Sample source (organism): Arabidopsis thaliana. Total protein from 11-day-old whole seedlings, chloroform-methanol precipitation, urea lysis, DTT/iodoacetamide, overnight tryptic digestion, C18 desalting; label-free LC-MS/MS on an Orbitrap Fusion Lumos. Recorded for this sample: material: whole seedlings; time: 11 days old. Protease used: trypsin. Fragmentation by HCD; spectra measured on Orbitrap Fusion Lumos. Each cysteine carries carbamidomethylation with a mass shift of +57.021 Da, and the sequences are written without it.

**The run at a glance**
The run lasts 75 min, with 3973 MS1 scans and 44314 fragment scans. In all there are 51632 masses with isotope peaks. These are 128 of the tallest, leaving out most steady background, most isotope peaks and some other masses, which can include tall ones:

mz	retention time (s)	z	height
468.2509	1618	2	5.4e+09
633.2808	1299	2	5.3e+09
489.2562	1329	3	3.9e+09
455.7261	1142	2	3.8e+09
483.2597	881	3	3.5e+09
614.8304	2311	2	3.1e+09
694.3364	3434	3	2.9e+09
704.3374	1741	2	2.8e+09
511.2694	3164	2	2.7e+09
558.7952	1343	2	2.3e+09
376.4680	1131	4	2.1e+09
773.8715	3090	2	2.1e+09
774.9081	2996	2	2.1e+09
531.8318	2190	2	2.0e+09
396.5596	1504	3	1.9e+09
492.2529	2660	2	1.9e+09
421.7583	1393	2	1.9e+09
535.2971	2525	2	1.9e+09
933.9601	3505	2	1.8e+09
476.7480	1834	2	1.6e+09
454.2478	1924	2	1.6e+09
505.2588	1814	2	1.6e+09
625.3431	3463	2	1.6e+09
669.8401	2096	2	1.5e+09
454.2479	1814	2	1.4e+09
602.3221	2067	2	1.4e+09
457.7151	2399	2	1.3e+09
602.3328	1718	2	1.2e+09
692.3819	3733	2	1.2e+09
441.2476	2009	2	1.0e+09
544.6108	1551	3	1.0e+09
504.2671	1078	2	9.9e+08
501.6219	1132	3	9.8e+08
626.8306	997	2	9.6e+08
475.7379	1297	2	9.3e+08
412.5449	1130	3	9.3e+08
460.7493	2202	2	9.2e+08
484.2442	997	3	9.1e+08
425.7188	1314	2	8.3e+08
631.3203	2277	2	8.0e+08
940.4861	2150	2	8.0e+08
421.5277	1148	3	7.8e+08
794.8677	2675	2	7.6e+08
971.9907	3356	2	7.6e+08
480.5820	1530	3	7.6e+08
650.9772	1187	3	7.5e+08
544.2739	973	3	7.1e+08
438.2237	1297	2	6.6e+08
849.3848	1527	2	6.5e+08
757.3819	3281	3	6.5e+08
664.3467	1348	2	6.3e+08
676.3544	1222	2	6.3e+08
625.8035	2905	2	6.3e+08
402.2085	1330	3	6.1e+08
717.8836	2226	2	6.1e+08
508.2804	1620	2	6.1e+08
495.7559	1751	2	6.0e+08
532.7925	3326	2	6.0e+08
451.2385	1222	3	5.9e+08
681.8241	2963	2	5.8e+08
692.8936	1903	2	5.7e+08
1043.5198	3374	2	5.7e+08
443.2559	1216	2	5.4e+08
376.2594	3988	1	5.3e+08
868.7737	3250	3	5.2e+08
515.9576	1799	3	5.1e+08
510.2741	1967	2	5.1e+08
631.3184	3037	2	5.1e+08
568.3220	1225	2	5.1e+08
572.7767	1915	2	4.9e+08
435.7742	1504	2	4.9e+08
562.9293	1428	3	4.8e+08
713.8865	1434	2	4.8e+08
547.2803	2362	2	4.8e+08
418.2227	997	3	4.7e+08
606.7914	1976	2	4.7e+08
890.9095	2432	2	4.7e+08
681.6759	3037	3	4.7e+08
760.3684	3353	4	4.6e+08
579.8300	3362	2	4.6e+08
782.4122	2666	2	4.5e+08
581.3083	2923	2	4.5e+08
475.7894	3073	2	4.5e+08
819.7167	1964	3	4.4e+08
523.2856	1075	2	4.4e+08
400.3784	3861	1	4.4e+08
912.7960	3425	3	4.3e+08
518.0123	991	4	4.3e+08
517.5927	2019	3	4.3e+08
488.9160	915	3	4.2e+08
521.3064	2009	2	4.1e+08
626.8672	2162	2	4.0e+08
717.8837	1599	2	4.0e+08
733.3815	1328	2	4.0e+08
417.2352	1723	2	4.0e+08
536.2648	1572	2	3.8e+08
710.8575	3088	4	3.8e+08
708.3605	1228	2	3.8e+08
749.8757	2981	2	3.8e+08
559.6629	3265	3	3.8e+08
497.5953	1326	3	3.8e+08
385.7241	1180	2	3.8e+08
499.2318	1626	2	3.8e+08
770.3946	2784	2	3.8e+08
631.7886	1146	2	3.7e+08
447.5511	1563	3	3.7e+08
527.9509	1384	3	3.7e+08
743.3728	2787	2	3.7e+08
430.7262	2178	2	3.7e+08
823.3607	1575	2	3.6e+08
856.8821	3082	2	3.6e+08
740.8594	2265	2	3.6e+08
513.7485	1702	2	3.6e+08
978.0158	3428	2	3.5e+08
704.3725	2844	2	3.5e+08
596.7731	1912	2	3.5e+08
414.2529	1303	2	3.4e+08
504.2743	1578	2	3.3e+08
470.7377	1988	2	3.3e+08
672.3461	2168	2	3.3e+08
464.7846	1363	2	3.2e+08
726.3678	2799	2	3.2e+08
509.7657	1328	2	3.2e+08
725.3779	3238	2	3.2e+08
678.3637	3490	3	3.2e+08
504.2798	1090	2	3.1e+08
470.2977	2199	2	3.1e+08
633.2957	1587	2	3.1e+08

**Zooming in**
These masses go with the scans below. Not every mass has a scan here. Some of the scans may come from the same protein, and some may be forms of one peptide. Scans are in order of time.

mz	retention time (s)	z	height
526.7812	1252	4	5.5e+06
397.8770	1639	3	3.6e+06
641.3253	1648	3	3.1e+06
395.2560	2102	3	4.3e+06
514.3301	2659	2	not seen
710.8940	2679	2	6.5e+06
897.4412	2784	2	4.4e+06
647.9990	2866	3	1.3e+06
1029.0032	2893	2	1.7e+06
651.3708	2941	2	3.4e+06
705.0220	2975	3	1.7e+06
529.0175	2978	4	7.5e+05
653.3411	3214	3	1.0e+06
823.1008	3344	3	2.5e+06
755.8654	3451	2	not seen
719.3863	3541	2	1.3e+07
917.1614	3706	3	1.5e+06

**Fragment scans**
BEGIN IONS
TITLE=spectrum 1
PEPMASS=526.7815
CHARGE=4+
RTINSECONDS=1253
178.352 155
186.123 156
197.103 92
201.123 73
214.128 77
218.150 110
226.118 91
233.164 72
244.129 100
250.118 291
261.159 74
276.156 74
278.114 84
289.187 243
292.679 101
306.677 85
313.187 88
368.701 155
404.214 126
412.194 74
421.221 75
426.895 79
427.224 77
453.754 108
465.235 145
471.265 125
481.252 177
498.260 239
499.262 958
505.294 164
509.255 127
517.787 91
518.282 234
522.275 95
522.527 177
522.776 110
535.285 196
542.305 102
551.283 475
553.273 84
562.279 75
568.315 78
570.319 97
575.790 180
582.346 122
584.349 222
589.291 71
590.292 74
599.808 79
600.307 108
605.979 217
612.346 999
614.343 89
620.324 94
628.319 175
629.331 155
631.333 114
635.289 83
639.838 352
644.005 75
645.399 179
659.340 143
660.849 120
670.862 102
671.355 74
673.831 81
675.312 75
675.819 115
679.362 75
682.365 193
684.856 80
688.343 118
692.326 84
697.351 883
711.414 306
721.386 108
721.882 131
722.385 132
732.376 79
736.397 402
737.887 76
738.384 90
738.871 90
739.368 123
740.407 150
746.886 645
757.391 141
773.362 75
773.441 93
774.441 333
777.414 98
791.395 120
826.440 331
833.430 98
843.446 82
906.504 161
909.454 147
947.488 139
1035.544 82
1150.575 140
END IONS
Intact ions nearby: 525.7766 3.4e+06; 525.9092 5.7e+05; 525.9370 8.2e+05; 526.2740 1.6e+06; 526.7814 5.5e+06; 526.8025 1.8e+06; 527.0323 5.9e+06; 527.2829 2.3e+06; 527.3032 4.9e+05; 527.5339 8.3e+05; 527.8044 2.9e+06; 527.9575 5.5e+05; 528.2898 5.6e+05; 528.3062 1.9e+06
Candidate: GRPSTIVDKDEGLGKFDAAK
Conf.: almost certain, 99%
Competing matches: none close
From: Acetyl-CoA acetyltransferase 2 (ACCT2, Q8S4Y1)
What each peak is: y2 218.150, y3 289.187, y4 404.214, y5 551.283, y7 736.397, y7^2+ 368.701, y9 906.504, y9^2+ 453.754, y10 1035.544, y10^2+ 518.282, y11 1150.575, y11^2+ 575.790, y12^2+ 639.838, y12^3+ 426.895, y13^2+ 697.351, y13^3+ 465.235, y14^2+ 746.886, y14^3+ 498.260, b2 214.128, b5 499.262, b6 612.346, b6^2+ 306.677, b7 711.414, b8 826.440, b10^2+ 535.285, b11^2+ 599.808, b12^2+ 628.319, b13^2+ 684.856, b15^2+ 777.414, b17^3+ 605.979, y2-NH3 201.123, y13-H2O^2+ 688.343, y14-H2O^2+ 737.887, b2-NH3 197.103, b5-H2O 481.252, a5 471.265, a6 584.349, precursor-H2O^4+ 522.275, precursor-NH3^4+ 522.527, int GK 186.123, int DK 244.129, precursor-NH3^4+ iso1 522.776, b11^2+ iso1 600.307, y14-H2O^2+ iso1 738.384

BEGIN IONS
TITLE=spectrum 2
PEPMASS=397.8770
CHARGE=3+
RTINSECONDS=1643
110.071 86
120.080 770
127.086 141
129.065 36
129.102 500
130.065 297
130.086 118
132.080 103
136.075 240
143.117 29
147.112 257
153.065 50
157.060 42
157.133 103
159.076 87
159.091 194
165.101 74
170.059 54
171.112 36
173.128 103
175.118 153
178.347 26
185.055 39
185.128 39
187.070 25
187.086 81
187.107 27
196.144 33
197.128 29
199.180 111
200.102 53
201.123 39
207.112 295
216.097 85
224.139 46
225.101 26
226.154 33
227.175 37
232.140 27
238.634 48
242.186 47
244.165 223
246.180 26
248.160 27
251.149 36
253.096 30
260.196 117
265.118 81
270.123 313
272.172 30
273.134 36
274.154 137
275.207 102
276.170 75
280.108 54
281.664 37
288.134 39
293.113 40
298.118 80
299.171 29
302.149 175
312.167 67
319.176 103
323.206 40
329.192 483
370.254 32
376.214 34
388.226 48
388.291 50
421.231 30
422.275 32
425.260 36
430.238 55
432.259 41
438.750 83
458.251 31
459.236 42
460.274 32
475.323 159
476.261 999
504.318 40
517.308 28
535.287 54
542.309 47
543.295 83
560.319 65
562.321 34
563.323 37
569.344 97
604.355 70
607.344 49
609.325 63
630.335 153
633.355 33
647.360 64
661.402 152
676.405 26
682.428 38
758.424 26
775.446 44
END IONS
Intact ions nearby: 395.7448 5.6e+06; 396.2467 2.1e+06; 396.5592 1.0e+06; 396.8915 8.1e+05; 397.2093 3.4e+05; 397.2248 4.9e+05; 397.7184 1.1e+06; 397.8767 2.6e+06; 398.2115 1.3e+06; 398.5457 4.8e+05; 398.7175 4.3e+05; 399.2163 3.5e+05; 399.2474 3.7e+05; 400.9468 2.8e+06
Candidate: EWTNWSLKK
Conf.: highly likely, 90%
Competing matches: none close
From: Mitochondrial import receptor subunit TOM7-1 (TOM7-1, Q9ASY8)
What each peak is: y1 147.112, y2 275.207, y3 388.291, y4 475.323, y5 661.402, y6 775.446, y6^2+ 388.226, y7^2+ 438.750, y1-H2O 129.102, y1-NH3 130.086, y6-NH3 758.424, y7-NH3^2+ 430.238, b2-H2O 298.118, a2 288.134, Imm-W 159.091

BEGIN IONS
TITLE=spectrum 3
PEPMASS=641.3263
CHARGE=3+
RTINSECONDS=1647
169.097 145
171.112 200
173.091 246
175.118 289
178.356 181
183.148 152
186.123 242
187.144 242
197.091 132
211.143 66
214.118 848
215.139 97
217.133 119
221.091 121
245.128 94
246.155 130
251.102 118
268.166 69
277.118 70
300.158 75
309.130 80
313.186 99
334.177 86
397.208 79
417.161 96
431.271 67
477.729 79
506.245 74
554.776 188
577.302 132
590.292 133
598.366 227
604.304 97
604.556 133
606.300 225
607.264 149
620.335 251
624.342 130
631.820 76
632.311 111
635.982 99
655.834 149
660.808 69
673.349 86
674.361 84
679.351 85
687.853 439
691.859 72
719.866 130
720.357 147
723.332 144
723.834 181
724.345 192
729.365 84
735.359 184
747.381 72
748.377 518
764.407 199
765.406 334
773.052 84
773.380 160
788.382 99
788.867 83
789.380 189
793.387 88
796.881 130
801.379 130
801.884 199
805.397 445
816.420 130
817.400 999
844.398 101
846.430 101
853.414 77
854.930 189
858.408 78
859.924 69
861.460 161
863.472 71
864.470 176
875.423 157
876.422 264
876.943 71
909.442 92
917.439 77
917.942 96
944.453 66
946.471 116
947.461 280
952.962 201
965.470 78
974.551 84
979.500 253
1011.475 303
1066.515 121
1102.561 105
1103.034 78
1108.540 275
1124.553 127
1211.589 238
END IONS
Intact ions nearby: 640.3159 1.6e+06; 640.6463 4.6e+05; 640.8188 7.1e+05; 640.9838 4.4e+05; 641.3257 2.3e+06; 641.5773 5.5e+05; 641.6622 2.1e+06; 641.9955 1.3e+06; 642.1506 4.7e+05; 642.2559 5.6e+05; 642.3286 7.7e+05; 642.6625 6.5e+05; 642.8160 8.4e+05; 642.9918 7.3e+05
Candidate: VNVNGGAVSLGHPLGCSGAR
Conf.: almost certain, 99%
Competing matches: none close
From: Acetyl-CoA acetyltransferase 2 (ACCT2, Q8S4Y1)
What each peak is: y1 175.118, y2 246.155, y6 607.264, y8 817.400, y9^2+ 477.729, y10 1011.475, y10^2+ 506.245, y11 1124.553, y12 1211.589, y12^2+ 606.300, y13^2+ 655.834, y15^2+ 719.866, y16^2+ 748.377, y17^2+ 805.397, y18^2+ 854.930, b2 214.118, b3 313.186, y17-NH3^2+ 796.881, y18-NH3^2+ 846.430, b2-NH3 197.091, b17-NH3^2+ 801.884, a2 186.123, int PLG 268.166

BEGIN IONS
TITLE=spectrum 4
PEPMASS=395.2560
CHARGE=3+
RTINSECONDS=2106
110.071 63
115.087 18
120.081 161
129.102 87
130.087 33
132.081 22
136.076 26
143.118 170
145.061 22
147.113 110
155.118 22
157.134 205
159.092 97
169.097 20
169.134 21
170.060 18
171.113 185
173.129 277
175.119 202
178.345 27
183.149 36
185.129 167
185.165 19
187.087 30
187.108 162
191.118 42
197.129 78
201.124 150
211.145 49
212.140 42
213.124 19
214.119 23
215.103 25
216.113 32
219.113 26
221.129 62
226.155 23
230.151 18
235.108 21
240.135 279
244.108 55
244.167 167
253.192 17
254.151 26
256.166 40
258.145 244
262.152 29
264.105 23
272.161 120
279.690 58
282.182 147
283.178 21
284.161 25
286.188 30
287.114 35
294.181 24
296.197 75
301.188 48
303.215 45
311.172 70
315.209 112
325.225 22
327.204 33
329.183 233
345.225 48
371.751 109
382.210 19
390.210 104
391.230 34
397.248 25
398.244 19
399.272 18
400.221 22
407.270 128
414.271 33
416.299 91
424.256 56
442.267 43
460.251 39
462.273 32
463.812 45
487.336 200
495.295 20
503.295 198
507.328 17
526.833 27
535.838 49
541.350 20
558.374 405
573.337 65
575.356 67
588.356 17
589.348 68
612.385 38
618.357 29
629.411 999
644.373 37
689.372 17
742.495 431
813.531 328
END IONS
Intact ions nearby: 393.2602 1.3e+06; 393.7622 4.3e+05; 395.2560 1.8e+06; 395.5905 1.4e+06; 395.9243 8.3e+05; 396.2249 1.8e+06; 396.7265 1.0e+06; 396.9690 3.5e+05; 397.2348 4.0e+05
Candidate: LGSLAIAAALKR
Conf.: almost certain, 99%
Competing matches: none close
From: Acetyl-CoA acetyltransferase 2 (ACCT2, Q8S4Y1)
What each peak is: y1 175.119, y2 303.215, y3 416.299, y4 487.336, y5 558.374, y5^2+ 279.690, y6 629.411, y6^2+ 315.209, y7 742.495, y7^2+ 371.751, y8 813.531, y8^2+ 407.270, y9^2+ 463.812, y10^2+ 507.328, y11^2+ 535.838, b2 171.113, b3 258.145, b5 442.267, y2-NH3 286.188, y3-NH3 399.272, y5-NH3 541.350, y6-NH3 612.385, y11-H2O^2+ 526.833, b3-H2O 240.135, b5-H2O 424.256, a2 143.118, a3 230.151, a5 414.271, int GS 145.061, int LA-CO 157.134, int SL-CO 173.129, int LA 185.129, int SL 201.124, int AAA 214.119, int SLA-H2O 254.151, int AIA 256.166, int SLA 272.161, int AIAA 327.204, int GSLA 329.183

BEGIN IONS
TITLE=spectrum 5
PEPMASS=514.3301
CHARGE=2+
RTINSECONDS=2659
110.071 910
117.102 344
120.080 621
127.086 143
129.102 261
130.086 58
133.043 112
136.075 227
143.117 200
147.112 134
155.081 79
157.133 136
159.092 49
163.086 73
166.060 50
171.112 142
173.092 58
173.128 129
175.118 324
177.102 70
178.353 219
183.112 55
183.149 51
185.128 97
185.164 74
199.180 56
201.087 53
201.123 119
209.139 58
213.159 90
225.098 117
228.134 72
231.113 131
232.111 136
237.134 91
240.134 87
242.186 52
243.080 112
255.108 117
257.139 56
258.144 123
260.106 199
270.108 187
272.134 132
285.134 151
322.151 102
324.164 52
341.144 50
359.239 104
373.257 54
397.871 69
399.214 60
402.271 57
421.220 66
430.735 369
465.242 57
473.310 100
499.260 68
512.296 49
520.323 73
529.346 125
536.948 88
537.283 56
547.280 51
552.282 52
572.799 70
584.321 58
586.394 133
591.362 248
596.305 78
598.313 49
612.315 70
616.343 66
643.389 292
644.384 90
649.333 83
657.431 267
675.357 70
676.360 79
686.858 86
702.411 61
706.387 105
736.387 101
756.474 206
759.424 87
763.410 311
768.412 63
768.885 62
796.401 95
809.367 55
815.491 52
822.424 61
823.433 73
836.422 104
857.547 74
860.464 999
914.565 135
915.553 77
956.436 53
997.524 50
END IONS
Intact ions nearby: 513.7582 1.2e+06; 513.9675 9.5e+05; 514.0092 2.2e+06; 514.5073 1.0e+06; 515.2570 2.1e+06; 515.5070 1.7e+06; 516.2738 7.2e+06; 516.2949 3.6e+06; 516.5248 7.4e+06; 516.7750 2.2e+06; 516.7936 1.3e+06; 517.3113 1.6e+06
Relative to scan 4, this peptide measures about 156.10 Da lighter. Shared peaks include that scan's b2 and b3. Moved by the same mass: that scan's y2 to 147.112 (y1 here), y5 to 402.271 (y4 here), y6 to 473.310 (y5 here), y7 to 586.394 (y6 here), y8 to 657.431 (y7 here).
Candidate: LGSLAIAAALK
Conf.: highly likely, 90%
Competing matches: none close
From: Acetyl-CoA acetyltransferase 2 (ACCT2, Q8S4Y1)
What each peak is: y1 147.112, y4 402.271, y5 473.310, y6 586.394, y7 657.431, y9 857.547, y10 914.565, b2 171.112, b3 258.144, y1-H2O 129.102, y1-NH3 130.086, y2-H2O 242.186, b3-H2O 240.134, a2 143.117

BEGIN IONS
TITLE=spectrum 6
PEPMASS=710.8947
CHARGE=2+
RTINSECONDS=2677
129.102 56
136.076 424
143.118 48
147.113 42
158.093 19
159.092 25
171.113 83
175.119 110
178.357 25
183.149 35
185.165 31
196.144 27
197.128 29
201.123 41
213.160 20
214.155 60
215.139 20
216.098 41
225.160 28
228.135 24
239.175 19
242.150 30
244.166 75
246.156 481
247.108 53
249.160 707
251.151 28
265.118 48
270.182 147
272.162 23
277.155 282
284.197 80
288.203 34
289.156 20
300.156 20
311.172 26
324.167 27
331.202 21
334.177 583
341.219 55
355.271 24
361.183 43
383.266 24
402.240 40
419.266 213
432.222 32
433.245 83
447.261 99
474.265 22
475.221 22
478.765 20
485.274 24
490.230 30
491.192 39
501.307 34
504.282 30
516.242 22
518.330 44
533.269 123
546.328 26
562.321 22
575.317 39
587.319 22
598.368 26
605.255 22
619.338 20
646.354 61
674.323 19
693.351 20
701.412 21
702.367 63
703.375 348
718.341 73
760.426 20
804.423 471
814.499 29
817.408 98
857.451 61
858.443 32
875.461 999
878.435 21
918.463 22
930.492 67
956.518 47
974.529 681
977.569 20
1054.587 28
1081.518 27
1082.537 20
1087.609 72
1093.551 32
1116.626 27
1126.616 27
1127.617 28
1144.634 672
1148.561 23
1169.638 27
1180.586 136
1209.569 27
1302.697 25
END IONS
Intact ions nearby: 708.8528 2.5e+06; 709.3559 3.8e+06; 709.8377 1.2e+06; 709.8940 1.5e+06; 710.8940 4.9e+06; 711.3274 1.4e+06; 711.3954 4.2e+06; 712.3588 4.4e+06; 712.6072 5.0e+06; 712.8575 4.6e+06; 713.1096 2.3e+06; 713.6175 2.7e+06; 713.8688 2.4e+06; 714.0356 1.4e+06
Candidate: YIGLVATGITADAR
Conf.: almost certain, 99%
Competing matches: none close
From: Proteasome subunit alpha type-6-A (PAA1, O81146)
What each peak is: y1 175.119, y2 246.156, y3 361.183, y4 432.222, y5 533.269, y6 646.354, y7 703.375, y8 804.423, y9 875.461, y10 974.529, y11 1087.609, y12 1144.634, b2 277.155, b3 334.177, b4 447.261, b5 546.328, y1-NH3 158.093, y5-NH3 516.242, y9-H2O 857.451, y10-H2O 956.518, y10-H2O^2+ 478.765, y12-H2O 1126.616, y12-NH3 1127.617, a2 249.160, a4 419.266, int IG-CO 143.118, int IG 171.113, int LV-CO 185.165, int IT-H2O 197.128, int LV 213.160, int IT 215.139, int GLV 270.182, int VAT 272.162, int IGL 284.197, int GLVA 341.219, int IGLV 383.266, Imm-Y 136.076

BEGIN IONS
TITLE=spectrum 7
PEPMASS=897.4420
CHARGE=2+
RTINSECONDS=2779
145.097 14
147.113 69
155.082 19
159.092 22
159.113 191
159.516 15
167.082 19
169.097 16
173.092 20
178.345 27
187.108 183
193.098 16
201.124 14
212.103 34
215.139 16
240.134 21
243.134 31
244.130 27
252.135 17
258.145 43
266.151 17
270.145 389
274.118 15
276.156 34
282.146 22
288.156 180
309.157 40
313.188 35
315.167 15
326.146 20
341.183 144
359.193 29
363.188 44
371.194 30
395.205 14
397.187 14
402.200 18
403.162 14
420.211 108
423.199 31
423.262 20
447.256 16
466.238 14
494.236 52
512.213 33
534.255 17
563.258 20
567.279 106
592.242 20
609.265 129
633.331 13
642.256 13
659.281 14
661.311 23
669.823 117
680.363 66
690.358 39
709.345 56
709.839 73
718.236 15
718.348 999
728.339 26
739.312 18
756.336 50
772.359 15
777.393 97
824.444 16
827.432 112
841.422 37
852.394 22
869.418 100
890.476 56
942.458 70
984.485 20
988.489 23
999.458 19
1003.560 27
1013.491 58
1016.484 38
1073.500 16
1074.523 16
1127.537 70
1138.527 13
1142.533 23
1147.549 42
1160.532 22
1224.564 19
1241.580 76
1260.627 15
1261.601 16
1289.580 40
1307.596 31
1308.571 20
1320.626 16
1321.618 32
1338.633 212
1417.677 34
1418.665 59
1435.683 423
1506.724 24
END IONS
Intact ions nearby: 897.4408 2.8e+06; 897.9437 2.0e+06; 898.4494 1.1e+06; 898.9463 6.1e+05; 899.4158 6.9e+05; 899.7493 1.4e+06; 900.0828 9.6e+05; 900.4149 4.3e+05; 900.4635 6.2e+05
Candidate: SVTAPPNNADFLFGSEK
Conf.: almost certain, 99%
Competing matches: none close
From: Gb|AAD14519.1 (At5g09620, Q9LXC6)
What each peak is: y1 147.113, y2 276.156, y3 363.188, y4 420.211, y5 567.279, y6 680.363, y7 827.432, y8 942.458, y9 1013.491, y10 1127.537, y11 1241.580, y12 1338.633, y12^2+ 669.823, y13 1435.683, y13^2+ 718.348, y14 1506.724, b2 187.108, b3 288.156, b4 359.193, y2-H2O 258.145, y4-H2O 402.200, y11-NH3 1224.564, y12-H2O 1320.626, y12-NH3 1321.618, y12-NH3^2+ 661.311, y13-H2O 1417.677, y13-NH3 1418.665, y13-H2O^2+ 709.345, y13-NH3^2+ 709.839, b2-H2O 169.097, b3-H2O 270.145, b4-H2O 341.183, a2 159.113, int TA-CO 145.097, int TA-H2O 155.082, int TA 173.092, int VT 201.124, int PN 212.103, int APP 266.151, int PPN 309.157, int PNN 326.146, int PNNA 397.187, int PPNN 423.199, int PPNNA 494.236, int PNNAD 512.213, int PPNNAD 609.265, int PNNADF 659.281

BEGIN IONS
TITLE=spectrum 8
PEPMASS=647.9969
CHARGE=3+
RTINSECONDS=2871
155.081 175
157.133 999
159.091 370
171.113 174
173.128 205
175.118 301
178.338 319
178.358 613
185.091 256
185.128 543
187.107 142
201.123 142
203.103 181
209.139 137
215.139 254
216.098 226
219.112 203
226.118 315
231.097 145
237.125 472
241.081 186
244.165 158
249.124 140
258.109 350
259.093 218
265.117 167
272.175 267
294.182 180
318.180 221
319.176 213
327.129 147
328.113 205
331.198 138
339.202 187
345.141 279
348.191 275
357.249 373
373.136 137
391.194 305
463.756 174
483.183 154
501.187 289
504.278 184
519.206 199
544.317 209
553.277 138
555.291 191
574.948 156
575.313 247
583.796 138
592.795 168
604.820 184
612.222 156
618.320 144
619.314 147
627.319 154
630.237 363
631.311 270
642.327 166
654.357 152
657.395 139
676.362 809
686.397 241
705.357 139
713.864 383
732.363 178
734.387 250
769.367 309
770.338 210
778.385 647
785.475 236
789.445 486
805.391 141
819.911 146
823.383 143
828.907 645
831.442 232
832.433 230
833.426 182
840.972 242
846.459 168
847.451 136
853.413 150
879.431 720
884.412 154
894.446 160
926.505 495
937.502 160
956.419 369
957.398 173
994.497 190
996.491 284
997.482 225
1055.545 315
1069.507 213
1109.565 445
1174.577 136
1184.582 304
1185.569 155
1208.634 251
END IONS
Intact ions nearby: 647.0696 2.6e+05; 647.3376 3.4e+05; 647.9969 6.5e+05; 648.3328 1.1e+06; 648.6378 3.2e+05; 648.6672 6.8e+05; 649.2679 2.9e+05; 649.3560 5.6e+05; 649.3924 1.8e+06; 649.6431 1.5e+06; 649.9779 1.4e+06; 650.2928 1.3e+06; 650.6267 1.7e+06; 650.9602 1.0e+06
Candidate: ALTTEEIEEHLTAISER
Conf.: almost certain, 99%
Competing matches: none close
From: Proteasome subunit alpha type-6-A (PAA1, O81146)
What each peak is: y1 175.118, y3 391.194, y4 504.278, y5 575.313, y6 676.362, y7 789.445, y8 926.505, y8^2+ 463.756, y9 1055.545, y10 1184.582, y10^2+ 592.795, y12^2+ 713.864, y13^2+ 778.385, y14^2+ 828.907, y15^2+ 879.431, b2 185.128, b15^2+ 819.911, y10-H2O^2+ 583.796, a2 157.133, precursor-NH3^3+ 642.327

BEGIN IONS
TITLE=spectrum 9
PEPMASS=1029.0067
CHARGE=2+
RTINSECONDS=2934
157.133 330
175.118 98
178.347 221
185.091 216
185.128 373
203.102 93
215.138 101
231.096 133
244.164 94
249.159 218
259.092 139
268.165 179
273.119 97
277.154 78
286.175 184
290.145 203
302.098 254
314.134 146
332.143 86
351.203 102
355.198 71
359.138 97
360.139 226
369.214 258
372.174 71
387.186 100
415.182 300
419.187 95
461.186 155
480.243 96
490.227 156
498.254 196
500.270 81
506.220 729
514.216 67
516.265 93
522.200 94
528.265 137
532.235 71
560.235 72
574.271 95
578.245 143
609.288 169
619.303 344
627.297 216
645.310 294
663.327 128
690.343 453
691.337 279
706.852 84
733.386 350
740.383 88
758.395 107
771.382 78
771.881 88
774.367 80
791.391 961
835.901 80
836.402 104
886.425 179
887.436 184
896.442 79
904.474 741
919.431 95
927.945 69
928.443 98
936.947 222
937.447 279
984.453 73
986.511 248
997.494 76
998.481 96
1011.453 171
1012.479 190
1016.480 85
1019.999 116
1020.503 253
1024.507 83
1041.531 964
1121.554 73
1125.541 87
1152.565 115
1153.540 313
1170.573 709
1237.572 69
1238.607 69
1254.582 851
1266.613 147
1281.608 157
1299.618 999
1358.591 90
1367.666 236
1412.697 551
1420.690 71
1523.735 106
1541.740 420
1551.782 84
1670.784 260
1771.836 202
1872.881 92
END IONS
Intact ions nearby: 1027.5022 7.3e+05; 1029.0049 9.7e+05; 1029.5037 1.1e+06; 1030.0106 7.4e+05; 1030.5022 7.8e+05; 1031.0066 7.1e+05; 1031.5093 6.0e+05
Against scan 8, the neutral mass is about 115.03 Da heavier. Recurring here: that scan's b2. Moved by the same mass: scan 8's y1 to 290.145 (y2 here), y3 to 506.220 (y4 here), y4 to 619.303 (y5 here), y5 to 690.343 (y6 here), y6 to 791.391 (y7 here).
Candidate: ALTTEEIEEHLTAISERD
Conf.: almost certain, 99%
Competing matches: none close
From: Proteasome subunit alpha type-6-A (PAA1, O81146)
What each peak is: y2 290.145, y3 419.187, y4 506.220, y5 619.303, y6 690.343, y7 791.391, y8 904.474, y9 1041.531, y10 1170.573, y11 1299.618, y12 1412.697, y12^2+ 706.852, y13 1541.740, y13^2+ 771.382, y14 1670.784, y14^2+ 835.901, y15 1771.836, y15^2+ 886.425, y16 1872.881, y16^2+ 936.947, b2 185.128, b3 286.175, b5 516.265, b6 645.310, b7 758.395, b8 887.436, b9 1016.480, b10 1153.540, b11 1266.613, b12 1367.666, b14 1551.782, y2-NH3 273.119, y7-NH3 774.367, y9-NH3 1024.507, y10-H2O 1152.565, y11-H2O 1281.608, y13-H2O 1523.735, y16-H2O^2+ 927.945, y16-NH3^2+ 928.443, b3-H2O 268.165, b4-H2O 369.214, b5-H2O 498.254, b6-H2O 627.297, b7-H2O 740.383, b13-H2O 1420.690, a2 157.133, a10 1125.541, precursor-H2O^2+ 1019.999, precursor-NH3^2+ 1020.503, int TT-H2O 185.091, int TT 203.102, int LT 215.138, int TE 231.096, int EE 259.092, int TTE-H2O 314.134, int TTE 332.143, int TEE 360.139, int EEI 372.174, int TTEE 461.186, y13^2+ iso1 771.881, y14^2+ iso1 836.402, y16^2+ iso1 937.447

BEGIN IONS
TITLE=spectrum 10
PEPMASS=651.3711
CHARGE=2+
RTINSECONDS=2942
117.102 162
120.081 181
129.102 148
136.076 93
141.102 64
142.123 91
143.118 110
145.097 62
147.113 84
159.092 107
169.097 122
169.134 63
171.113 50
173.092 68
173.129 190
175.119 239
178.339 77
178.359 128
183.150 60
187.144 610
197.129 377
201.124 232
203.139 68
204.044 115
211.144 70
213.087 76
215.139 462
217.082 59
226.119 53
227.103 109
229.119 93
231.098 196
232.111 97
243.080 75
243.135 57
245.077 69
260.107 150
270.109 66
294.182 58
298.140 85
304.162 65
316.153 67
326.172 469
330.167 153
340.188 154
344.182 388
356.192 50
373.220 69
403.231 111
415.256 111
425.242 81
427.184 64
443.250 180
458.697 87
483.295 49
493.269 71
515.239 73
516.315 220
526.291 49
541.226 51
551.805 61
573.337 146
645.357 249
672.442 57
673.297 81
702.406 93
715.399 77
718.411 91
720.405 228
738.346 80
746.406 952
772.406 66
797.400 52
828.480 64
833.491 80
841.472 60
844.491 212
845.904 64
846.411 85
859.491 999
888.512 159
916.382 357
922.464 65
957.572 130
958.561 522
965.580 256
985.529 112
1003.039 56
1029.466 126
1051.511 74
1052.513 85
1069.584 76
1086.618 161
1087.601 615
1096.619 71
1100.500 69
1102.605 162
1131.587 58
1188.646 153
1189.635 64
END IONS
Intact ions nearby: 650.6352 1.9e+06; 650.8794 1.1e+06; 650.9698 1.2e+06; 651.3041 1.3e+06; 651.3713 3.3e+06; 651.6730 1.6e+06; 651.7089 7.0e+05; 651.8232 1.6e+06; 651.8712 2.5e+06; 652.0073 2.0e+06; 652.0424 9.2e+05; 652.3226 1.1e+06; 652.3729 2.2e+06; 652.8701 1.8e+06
Candidate: LTEVLTEIVER
Conf.: almost certain, 99%
Competing matches: none close
From: Tryptophan--tRNA ligase, cytoplasmic (At3g04600, Q9SR15)
What each peak is: y1 175.119, y2 304.162, y3 403.231, y4 516.315, y5 645.357, y6 746.406, y7 859.491, y8 958.561, y9 1087.601, y10 1188.646, b2 215.139, b3 344.182, b4 443.250, y7-H2O 841.472, y9-H2O 1069.584, b2-H2O 197.129, b3-H2O 326.172, b4-H2O 425.242, a2 187.144, a4 415.256, int EV-CO 201.124, int TE-H2O 213.087, int EV 229.119, int TE 231.098, int EI 243.135, int TEV 330.167

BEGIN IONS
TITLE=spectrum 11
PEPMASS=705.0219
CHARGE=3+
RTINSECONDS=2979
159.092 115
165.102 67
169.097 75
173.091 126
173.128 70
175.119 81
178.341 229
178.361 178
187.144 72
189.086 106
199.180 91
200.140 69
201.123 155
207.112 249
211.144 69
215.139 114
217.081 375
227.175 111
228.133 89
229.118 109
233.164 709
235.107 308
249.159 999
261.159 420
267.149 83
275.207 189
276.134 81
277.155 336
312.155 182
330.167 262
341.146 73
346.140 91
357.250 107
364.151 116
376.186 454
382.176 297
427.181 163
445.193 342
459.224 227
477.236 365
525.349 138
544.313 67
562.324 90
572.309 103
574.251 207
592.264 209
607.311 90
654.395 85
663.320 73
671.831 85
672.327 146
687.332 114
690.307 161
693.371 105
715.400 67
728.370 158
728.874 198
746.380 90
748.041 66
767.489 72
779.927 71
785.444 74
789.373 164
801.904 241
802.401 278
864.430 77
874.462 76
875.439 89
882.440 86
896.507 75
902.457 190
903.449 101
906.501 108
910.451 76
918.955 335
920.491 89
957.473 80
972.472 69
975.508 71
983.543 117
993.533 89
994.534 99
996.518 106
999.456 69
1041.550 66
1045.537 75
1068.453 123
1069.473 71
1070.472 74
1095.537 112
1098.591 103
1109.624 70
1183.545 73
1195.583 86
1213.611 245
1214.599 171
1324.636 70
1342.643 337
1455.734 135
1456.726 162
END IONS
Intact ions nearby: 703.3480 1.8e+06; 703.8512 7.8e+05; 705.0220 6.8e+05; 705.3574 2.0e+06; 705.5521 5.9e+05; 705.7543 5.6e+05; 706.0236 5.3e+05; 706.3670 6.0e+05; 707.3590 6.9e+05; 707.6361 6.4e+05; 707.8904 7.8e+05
Candidate: YLSFFLEDDSELEHIKK
Conf.: almost certain, 99%
Competing matches: none close
From: Tryptophan--tRNA ligase, cytoplasmic (At3g04600, Q9SR15)
What each peak is: y2 275.207, y4 525.349, y5 654.395, y6 767.489, y7 896.507, y8 983.543, y9 1098.591, y10 1213.611, y10^2+ 607.311, y11 1342.643, y11^2+ 671.831, y12 1455.734, y12^2+ 728.370, y13^2+ 801.904, y14^2+ 875.439, y15^2+ 918.955, y16^2+ 975.508, b2 277.155, y10-H2O 1195.583, y11-H2O 1324.636, y11-NH3^2+ 663.320, y15-NH3^2+ 910.451, b7-H2O 882.440, a2 249.159, int SEL-H2O 312.155, int SEL 330.167, int SFF 382.176, int DSEL 445.193, y12^2+ iso1 728.874, y13^2+ iso1 802.401, y12 iso1 1456.726

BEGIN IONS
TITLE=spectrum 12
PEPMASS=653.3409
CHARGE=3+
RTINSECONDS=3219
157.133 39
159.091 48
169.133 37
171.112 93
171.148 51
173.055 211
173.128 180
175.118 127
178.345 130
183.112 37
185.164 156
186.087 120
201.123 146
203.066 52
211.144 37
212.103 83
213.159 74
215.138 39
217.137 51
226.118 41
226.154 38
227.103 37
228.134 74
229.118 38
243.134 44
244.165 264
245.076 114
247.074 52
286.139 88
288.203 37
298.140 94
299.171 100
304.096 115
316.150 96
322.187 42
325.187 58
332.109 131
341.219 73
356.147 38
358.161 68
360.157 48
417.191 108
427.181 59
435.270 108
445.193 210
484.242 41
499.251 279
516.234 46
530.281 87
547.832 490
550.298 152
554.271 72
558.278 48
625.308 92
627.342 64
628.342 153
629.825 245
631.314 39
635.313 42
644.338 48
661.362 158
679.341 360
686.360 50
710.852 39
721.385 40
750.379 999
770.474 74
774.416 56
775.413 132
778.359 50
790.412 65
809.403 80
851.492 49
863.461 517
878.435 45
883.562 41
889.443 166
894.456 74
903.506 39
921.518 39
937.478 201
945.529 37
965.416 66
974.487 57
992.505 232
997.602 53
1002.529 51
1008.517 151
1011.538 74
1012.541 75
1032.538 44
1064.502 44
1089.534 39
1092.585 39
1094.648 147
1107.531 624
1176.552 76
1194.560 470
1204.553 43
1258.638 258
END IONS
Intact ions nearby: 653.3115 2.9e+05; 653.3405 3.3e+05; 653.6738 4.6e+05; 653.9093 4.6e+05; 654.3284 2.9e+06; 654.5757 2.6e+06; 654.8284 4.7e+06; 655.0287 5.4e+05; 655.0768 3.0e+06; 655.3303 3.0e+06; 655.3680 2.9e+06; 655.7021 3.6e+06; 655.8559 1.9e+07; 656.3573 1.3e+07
Candidate: GIGIDMIPEEKFPELNR
Conf.: highly likely, 90%
Competing matches: none close
From: Glutathione S-transferase U1 (GSTU1, Q9ZW30)
What each peak is: y1 175.118, y5 628.342, y6 775.413, y7 903.506, y8 1032.538, y10 1258.638, y10^2+ 629.825, y11^2+ 686.360, y13^2+ 809.403, y15^2+ 894.456, b2 171.112, b3 228.134, b4 341.219
Looks chimeric with: LSDELAEDLFR [z=2] - b2 201.123, b3 316.150, y2 322.187, y3 435.270, b4 445.193, y4 550.298, b5 558.278, y5 679.341, y6 750.379, y7 863.461, y8 992.505, y9 1107.531, y10 1194.560

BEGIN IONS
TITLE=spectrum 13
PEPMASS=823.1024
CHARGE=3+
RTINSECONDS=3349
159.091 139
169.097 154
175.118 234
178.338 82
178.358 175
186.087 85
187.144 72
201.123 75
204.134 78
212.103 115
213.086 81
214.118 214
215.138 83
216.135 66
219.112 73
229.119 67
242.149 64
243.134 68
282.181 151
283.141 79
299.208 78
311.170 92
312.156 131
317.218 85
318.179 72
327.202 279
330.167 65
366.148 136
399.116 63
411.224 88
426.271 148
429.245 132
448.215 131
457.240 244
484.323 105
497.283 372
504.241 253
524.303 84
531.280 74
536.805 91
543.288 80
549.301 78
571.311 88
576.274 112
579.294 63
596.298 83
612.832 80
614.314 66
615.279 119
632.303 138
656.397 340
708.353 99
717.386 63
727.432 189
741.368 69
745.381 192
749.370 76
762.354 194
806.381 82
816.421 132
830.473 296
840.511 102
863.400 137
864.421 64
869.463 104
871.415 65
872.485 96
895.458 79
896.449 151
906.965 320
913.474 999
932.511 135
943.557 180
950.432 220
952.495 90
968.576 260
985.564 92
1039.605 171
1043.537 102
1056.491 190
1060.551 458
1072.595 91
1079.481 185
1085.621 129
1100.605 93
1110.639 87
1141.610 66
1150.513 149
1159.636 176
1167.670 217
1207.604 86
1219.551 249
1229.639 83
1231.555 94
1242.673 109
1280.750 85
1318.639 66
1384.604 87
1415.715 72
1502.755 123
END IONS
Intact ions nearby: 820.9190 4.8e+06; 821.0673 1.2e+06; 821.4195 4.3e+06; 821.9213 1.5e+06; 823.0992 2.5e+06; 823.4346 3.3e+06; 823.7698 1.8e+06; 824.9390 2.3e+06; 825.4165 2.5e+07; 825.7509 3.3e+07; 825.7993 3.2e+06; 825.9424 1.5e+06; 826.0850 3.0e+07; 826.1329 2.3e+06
Candidate: LGYSKPALIESTFFPALQGENGK
Conf.: almost certain, 99%
Competing matches: none close
From: Tryptophan--tRNA ligase, cytoplasmic (At3g04600, Q9SR15)
What each peak is: y2 204.134, y3 318.179, y5 504.241, y6 632.303, y7 745.381, y8 816.421, y9 913.474, y9^2+ 457.240, y10 1060.551, y11 1207.604, b5 549.301, b7 717.386, b8 830.473, b9 943.557, b10 1072.595, b10^2+ 536.805, b11 1159.636, y6-NH3 615.279, y9-H2O 895.458, y9-NH3 896.449, b11-H2O 1141.610, b11-H2O^2+ 571.311, b12-H2O 1242.673, int PAL 282.181, int IES-H2O 312.156, int IES 330.167
Looks chimeric with: FAM[+15.9949]LGAAGAIAPEILGK [z=2] - b2 219.112, y3 317.218, b3 366.148, y6 656.397, y7 727.432, b9 806.381, y10 968.576, y13 1167.670, y14 1280.750

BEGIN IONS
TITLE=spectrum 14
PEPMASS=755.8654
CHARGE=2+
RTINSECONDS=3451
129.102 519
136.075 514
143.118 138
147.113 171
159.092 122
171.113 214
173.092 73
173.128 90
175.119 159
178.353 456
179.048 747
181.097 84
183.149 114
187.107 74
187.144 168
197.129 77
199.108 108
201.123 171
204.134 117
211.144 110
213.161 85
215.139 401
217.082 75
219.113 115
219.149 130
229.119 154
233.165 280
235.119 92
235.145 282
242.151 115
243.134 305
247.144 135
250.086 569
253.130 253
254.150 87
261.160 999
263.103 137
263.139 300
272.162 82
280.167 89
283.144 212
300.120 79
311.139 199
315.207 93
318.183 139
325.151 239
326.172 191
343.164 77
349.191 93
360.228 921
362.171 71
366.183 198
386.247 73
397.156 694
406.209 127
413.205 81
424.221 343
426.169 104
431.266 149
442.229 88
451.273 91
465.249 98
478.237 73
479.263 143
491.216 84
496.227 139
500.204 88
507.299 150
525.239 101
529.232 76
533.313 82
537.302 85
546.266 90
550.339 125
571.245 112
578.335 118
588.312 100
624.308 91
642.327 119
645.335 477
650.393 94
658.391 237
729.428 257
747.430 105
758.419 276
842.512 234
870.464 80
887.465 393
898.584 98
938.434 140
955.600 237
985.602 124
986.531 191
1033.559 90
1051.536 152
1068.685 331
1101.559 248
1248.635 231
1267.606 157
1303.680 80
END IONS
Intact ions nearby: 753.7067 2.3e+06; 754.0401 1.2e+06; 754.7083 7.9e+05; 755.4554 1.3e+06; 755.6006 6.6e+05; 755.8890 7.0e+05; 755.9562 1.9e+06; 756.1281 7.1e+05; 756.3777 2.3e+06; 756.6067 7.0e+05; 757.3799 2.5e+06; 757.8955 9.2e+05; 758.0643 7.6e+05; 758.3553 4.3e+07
Candidate: IETDLSEMIEAMK picked at isotope +1
Conf.: less likely, 35%
Competing matches: KDGHTSFYGSINGK, less likely, 30%
The evidence is split between these peptides.
From: ATP synthase subunit O, mitochondrial (At5g13450, Q96251), if the peptide is right
What each peak is for the leading candidate: y1 147.113, y3 349.191, y4 478.237, y8 938.434, y9 1051.536, y11 1267.606, b2 243.134, y1-H2O 129.102, b3-H2O 326.172, a2 215.139
Looks chimeric with: SGPTVILLAGLQGVGK [z=2] - y2 204.134, b4 343.164, b5 442.229, y7 658.391, y8 729.428, y9 842.512, y10 955.600, y11 1068.685

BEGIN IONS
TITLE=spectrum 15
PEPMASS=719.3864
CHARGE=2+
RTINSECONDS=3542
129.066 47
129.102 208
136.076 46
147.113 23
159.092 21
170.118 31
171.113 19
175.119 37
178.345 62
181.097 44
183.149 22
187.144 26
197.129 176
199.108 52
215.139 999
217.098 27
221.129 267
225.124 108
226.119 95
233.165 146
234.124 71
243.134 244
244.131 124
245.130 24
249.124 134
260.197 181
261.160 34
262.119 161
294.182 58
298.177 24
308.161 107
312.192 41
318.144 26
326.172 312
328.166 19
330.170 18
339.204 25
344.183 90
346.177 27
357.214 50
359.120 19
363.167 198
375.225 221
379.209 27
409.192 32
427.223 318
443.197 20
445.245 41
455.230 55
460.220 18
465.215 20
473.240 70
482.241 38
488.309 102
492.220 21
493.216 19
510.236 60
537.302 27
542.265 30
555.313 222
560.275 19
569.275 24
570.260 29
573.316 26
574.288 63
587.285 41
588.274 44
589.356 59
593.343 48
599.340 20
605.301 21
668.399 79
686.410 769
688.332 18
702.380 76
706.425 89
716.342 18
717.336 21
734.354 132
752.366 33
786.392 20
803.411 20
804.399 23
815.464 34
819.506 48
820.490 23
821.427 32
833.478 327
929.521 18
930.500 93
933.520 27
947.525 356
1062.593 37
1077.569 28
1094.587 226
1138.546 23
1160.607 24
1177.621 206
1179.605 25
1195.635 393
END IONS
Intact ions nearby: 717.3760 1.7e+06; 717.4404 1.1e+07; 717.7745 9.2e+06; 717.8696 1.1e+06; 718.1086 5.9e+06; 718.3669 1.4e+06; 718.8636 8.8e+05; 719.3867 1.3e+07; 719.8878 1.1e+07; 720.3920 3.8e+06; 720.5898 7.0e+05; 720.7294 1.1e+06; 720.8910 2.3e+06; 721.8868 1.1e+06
Candidate: FIDDQILTLGFR
Conf.: highly likely, 90%
Competing matches: none close
From: Glutathione S-transferase U1 (GSTU1, Q9ZW30)
What each peak is: y1 175.119, y3 379.209, y5 593.343, y6 706.425, y7 819.506, y9 1062.593, y10 1177.621, b2 261.160, a2 233.165

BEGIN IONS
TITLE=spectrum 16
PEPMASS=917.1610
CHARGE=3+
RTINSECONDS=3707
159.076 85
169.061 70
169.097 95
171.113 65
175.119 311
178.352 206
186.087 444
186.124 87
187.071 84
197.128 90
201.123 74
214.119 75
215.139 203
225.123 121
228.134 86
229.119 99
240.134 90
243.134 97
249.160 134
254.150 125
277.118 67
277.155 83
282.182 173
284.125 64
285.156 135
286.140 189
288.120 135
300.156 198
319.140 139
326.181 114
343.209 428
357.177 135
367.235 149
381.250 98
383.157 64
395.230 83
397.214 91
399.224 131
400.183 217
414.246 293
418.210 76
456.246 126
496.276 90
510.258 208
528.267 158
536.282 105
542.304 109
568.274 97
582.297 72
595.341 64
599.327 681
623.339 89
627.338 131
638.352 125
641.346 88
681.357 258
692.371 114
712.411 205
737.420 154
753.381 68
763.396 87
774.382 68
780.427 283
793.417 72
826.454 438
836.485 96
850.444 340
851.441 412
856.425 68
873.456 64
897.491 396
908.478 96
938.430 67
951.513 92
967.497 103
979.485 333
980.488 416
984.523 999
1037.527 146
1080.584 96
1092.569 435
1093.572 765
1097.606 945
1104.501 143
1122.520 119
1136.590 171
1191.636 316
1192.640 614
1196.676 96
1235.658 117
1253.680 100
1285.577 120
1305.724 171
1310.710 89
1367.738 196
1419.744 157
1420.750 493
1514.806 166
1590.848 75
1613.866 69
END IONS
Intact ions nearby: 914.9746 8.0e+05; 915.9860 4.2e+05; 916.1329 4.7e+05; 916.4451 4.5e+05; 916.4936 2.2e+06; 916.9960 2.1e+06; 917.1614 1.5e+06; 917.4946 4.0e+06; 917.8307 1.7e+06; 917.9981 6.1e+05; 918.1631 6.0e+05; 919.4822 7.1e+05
Candidate: ANVDPALVQEVVFGNVLSANLGQAPAR
Conf.: almost certain, 99%
Competing matches: none close
From: Acetyl-CoA acetyltransferase 2 (ACCT2, Q8S4Y1)
What each peak is: y1 175.119, y3 343.209, y4 414.246, y5 542.304, y6 599.327, y7 712.411, y8 826.454, y9 897.491, y10 984.523, y11 1097.606, y12 1196.676, y13 1310.710, y14 1367.738, y15 1514.806, y16 1613.866, b2 186.087, b3 285.156, b4 400.183, b6 568.274, b7 681.357, b8 780.427, b9 908.478, b10 1037.527, b11 1136.590, b12 1235.658, y3-NH3 326.181, y6-NH3 582.297, y10-NH3 967.497, y11-NH3 1080.584, b2-NH3 169.061, b4-NH3 383.157, b8-NH3 763.396, int SA 159.076, int PA 169.097, int LG 171.113, int NV-CO 186.124, int LS 201.123, int NV 214.119, int VQ 228.134, int EV 229.119, int APA 240.134, int PAL 282.182, int DPA 284.125, int FGN 319.140, int VQE 357.177, int PALV 381.250, int VFGN 418.210, int VQEV 456.246, int PALVQE 638.352
Looks chimeric with: ELGIDIVIEGTGVFVDR [z=2] - b2 243.134, b3 300.156, b5 528.267, y4 536.282, y6 692.371, y7 793.417, y8 850.444, y9 979.485, y10 1092.569, y11 1191.636, y13 1419.744

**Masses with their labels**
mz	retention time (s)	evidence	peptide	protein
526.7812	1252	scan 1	GRPSTIVDKDEGLGKFDAAK	ACCT2
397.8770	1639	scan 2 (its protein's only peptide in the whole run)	EWTNWSLKK	TOM7-1 (rests on one peptide)
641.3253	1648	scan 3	VNVNGGAVSLGHPLGCSGAR	ACCT2
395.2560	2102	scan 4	LGSLAIAAALKR	ACCT2
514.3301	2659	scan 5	LGSLAIAAALK	ACCT2
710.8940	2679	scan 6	YIGLVATGITADAR	PAA1
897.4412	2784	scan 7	SVTAPPNNADFLFGSEK	Gb|AAD14519.1 (Q9LXC6)
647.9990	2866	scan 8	ALTTEEIEEHLTAISER	PAA1
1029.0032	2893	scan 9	ALTTEEIEEHLTAISERD	PAA1
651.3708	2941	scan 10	LTEVLTEIVER	At3g04600
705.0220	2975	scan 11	YLSFFLEDDSELEHIKK	At3g04600
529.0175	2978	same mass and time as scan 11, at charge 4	YLSFFLEDDSELEHIKK	At3g04600
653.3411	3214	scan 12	GIGIDMIPEEKFPELNR	GSTU1
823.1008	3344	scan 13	LGYSKPALIESTFFPALQGENGK	At3g04600
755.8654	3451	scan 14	IETDLSEMIEAMK picked at isotope +1 (only a guess)	At5g13450, if the peptide is right
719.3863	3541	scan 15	FIDDQILTLGFR	GSTU1
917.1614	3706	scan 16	ANVDPALVQEVVFGNVLSANLGQAPAR	ACCT2

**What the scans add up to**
- Scans 1, 3, 4, 5 and 16: 5 peptides of Acetyl-CoA acetyltransferase 2 (ACCT2, Q8S4Y1). These scans cover residues 38-76, 218-237 and 348-367 of its 403 residues.
- Scans 6, 8 and 9: 3 peptides of Proteasome subunit alpha type-6-A (PAA1, O81146). These scans cover residues 75-88 and 229-246 of its 246 residues.
- Scans 10, 11 and 13: 3 peptides of Tryptophan--tRNA ligase, cytoplasmic (At3g04600, Q9SR15). These scans cover residues 258-280, 333-349 and 365-375 of its 402 residues.
- Scans 12 and 15: 2 peptides of Glutathione S-transferase U1 (GSTU1, Q9ZW30). These scans cover residues 103-114 and 173-189 of its 224 residues.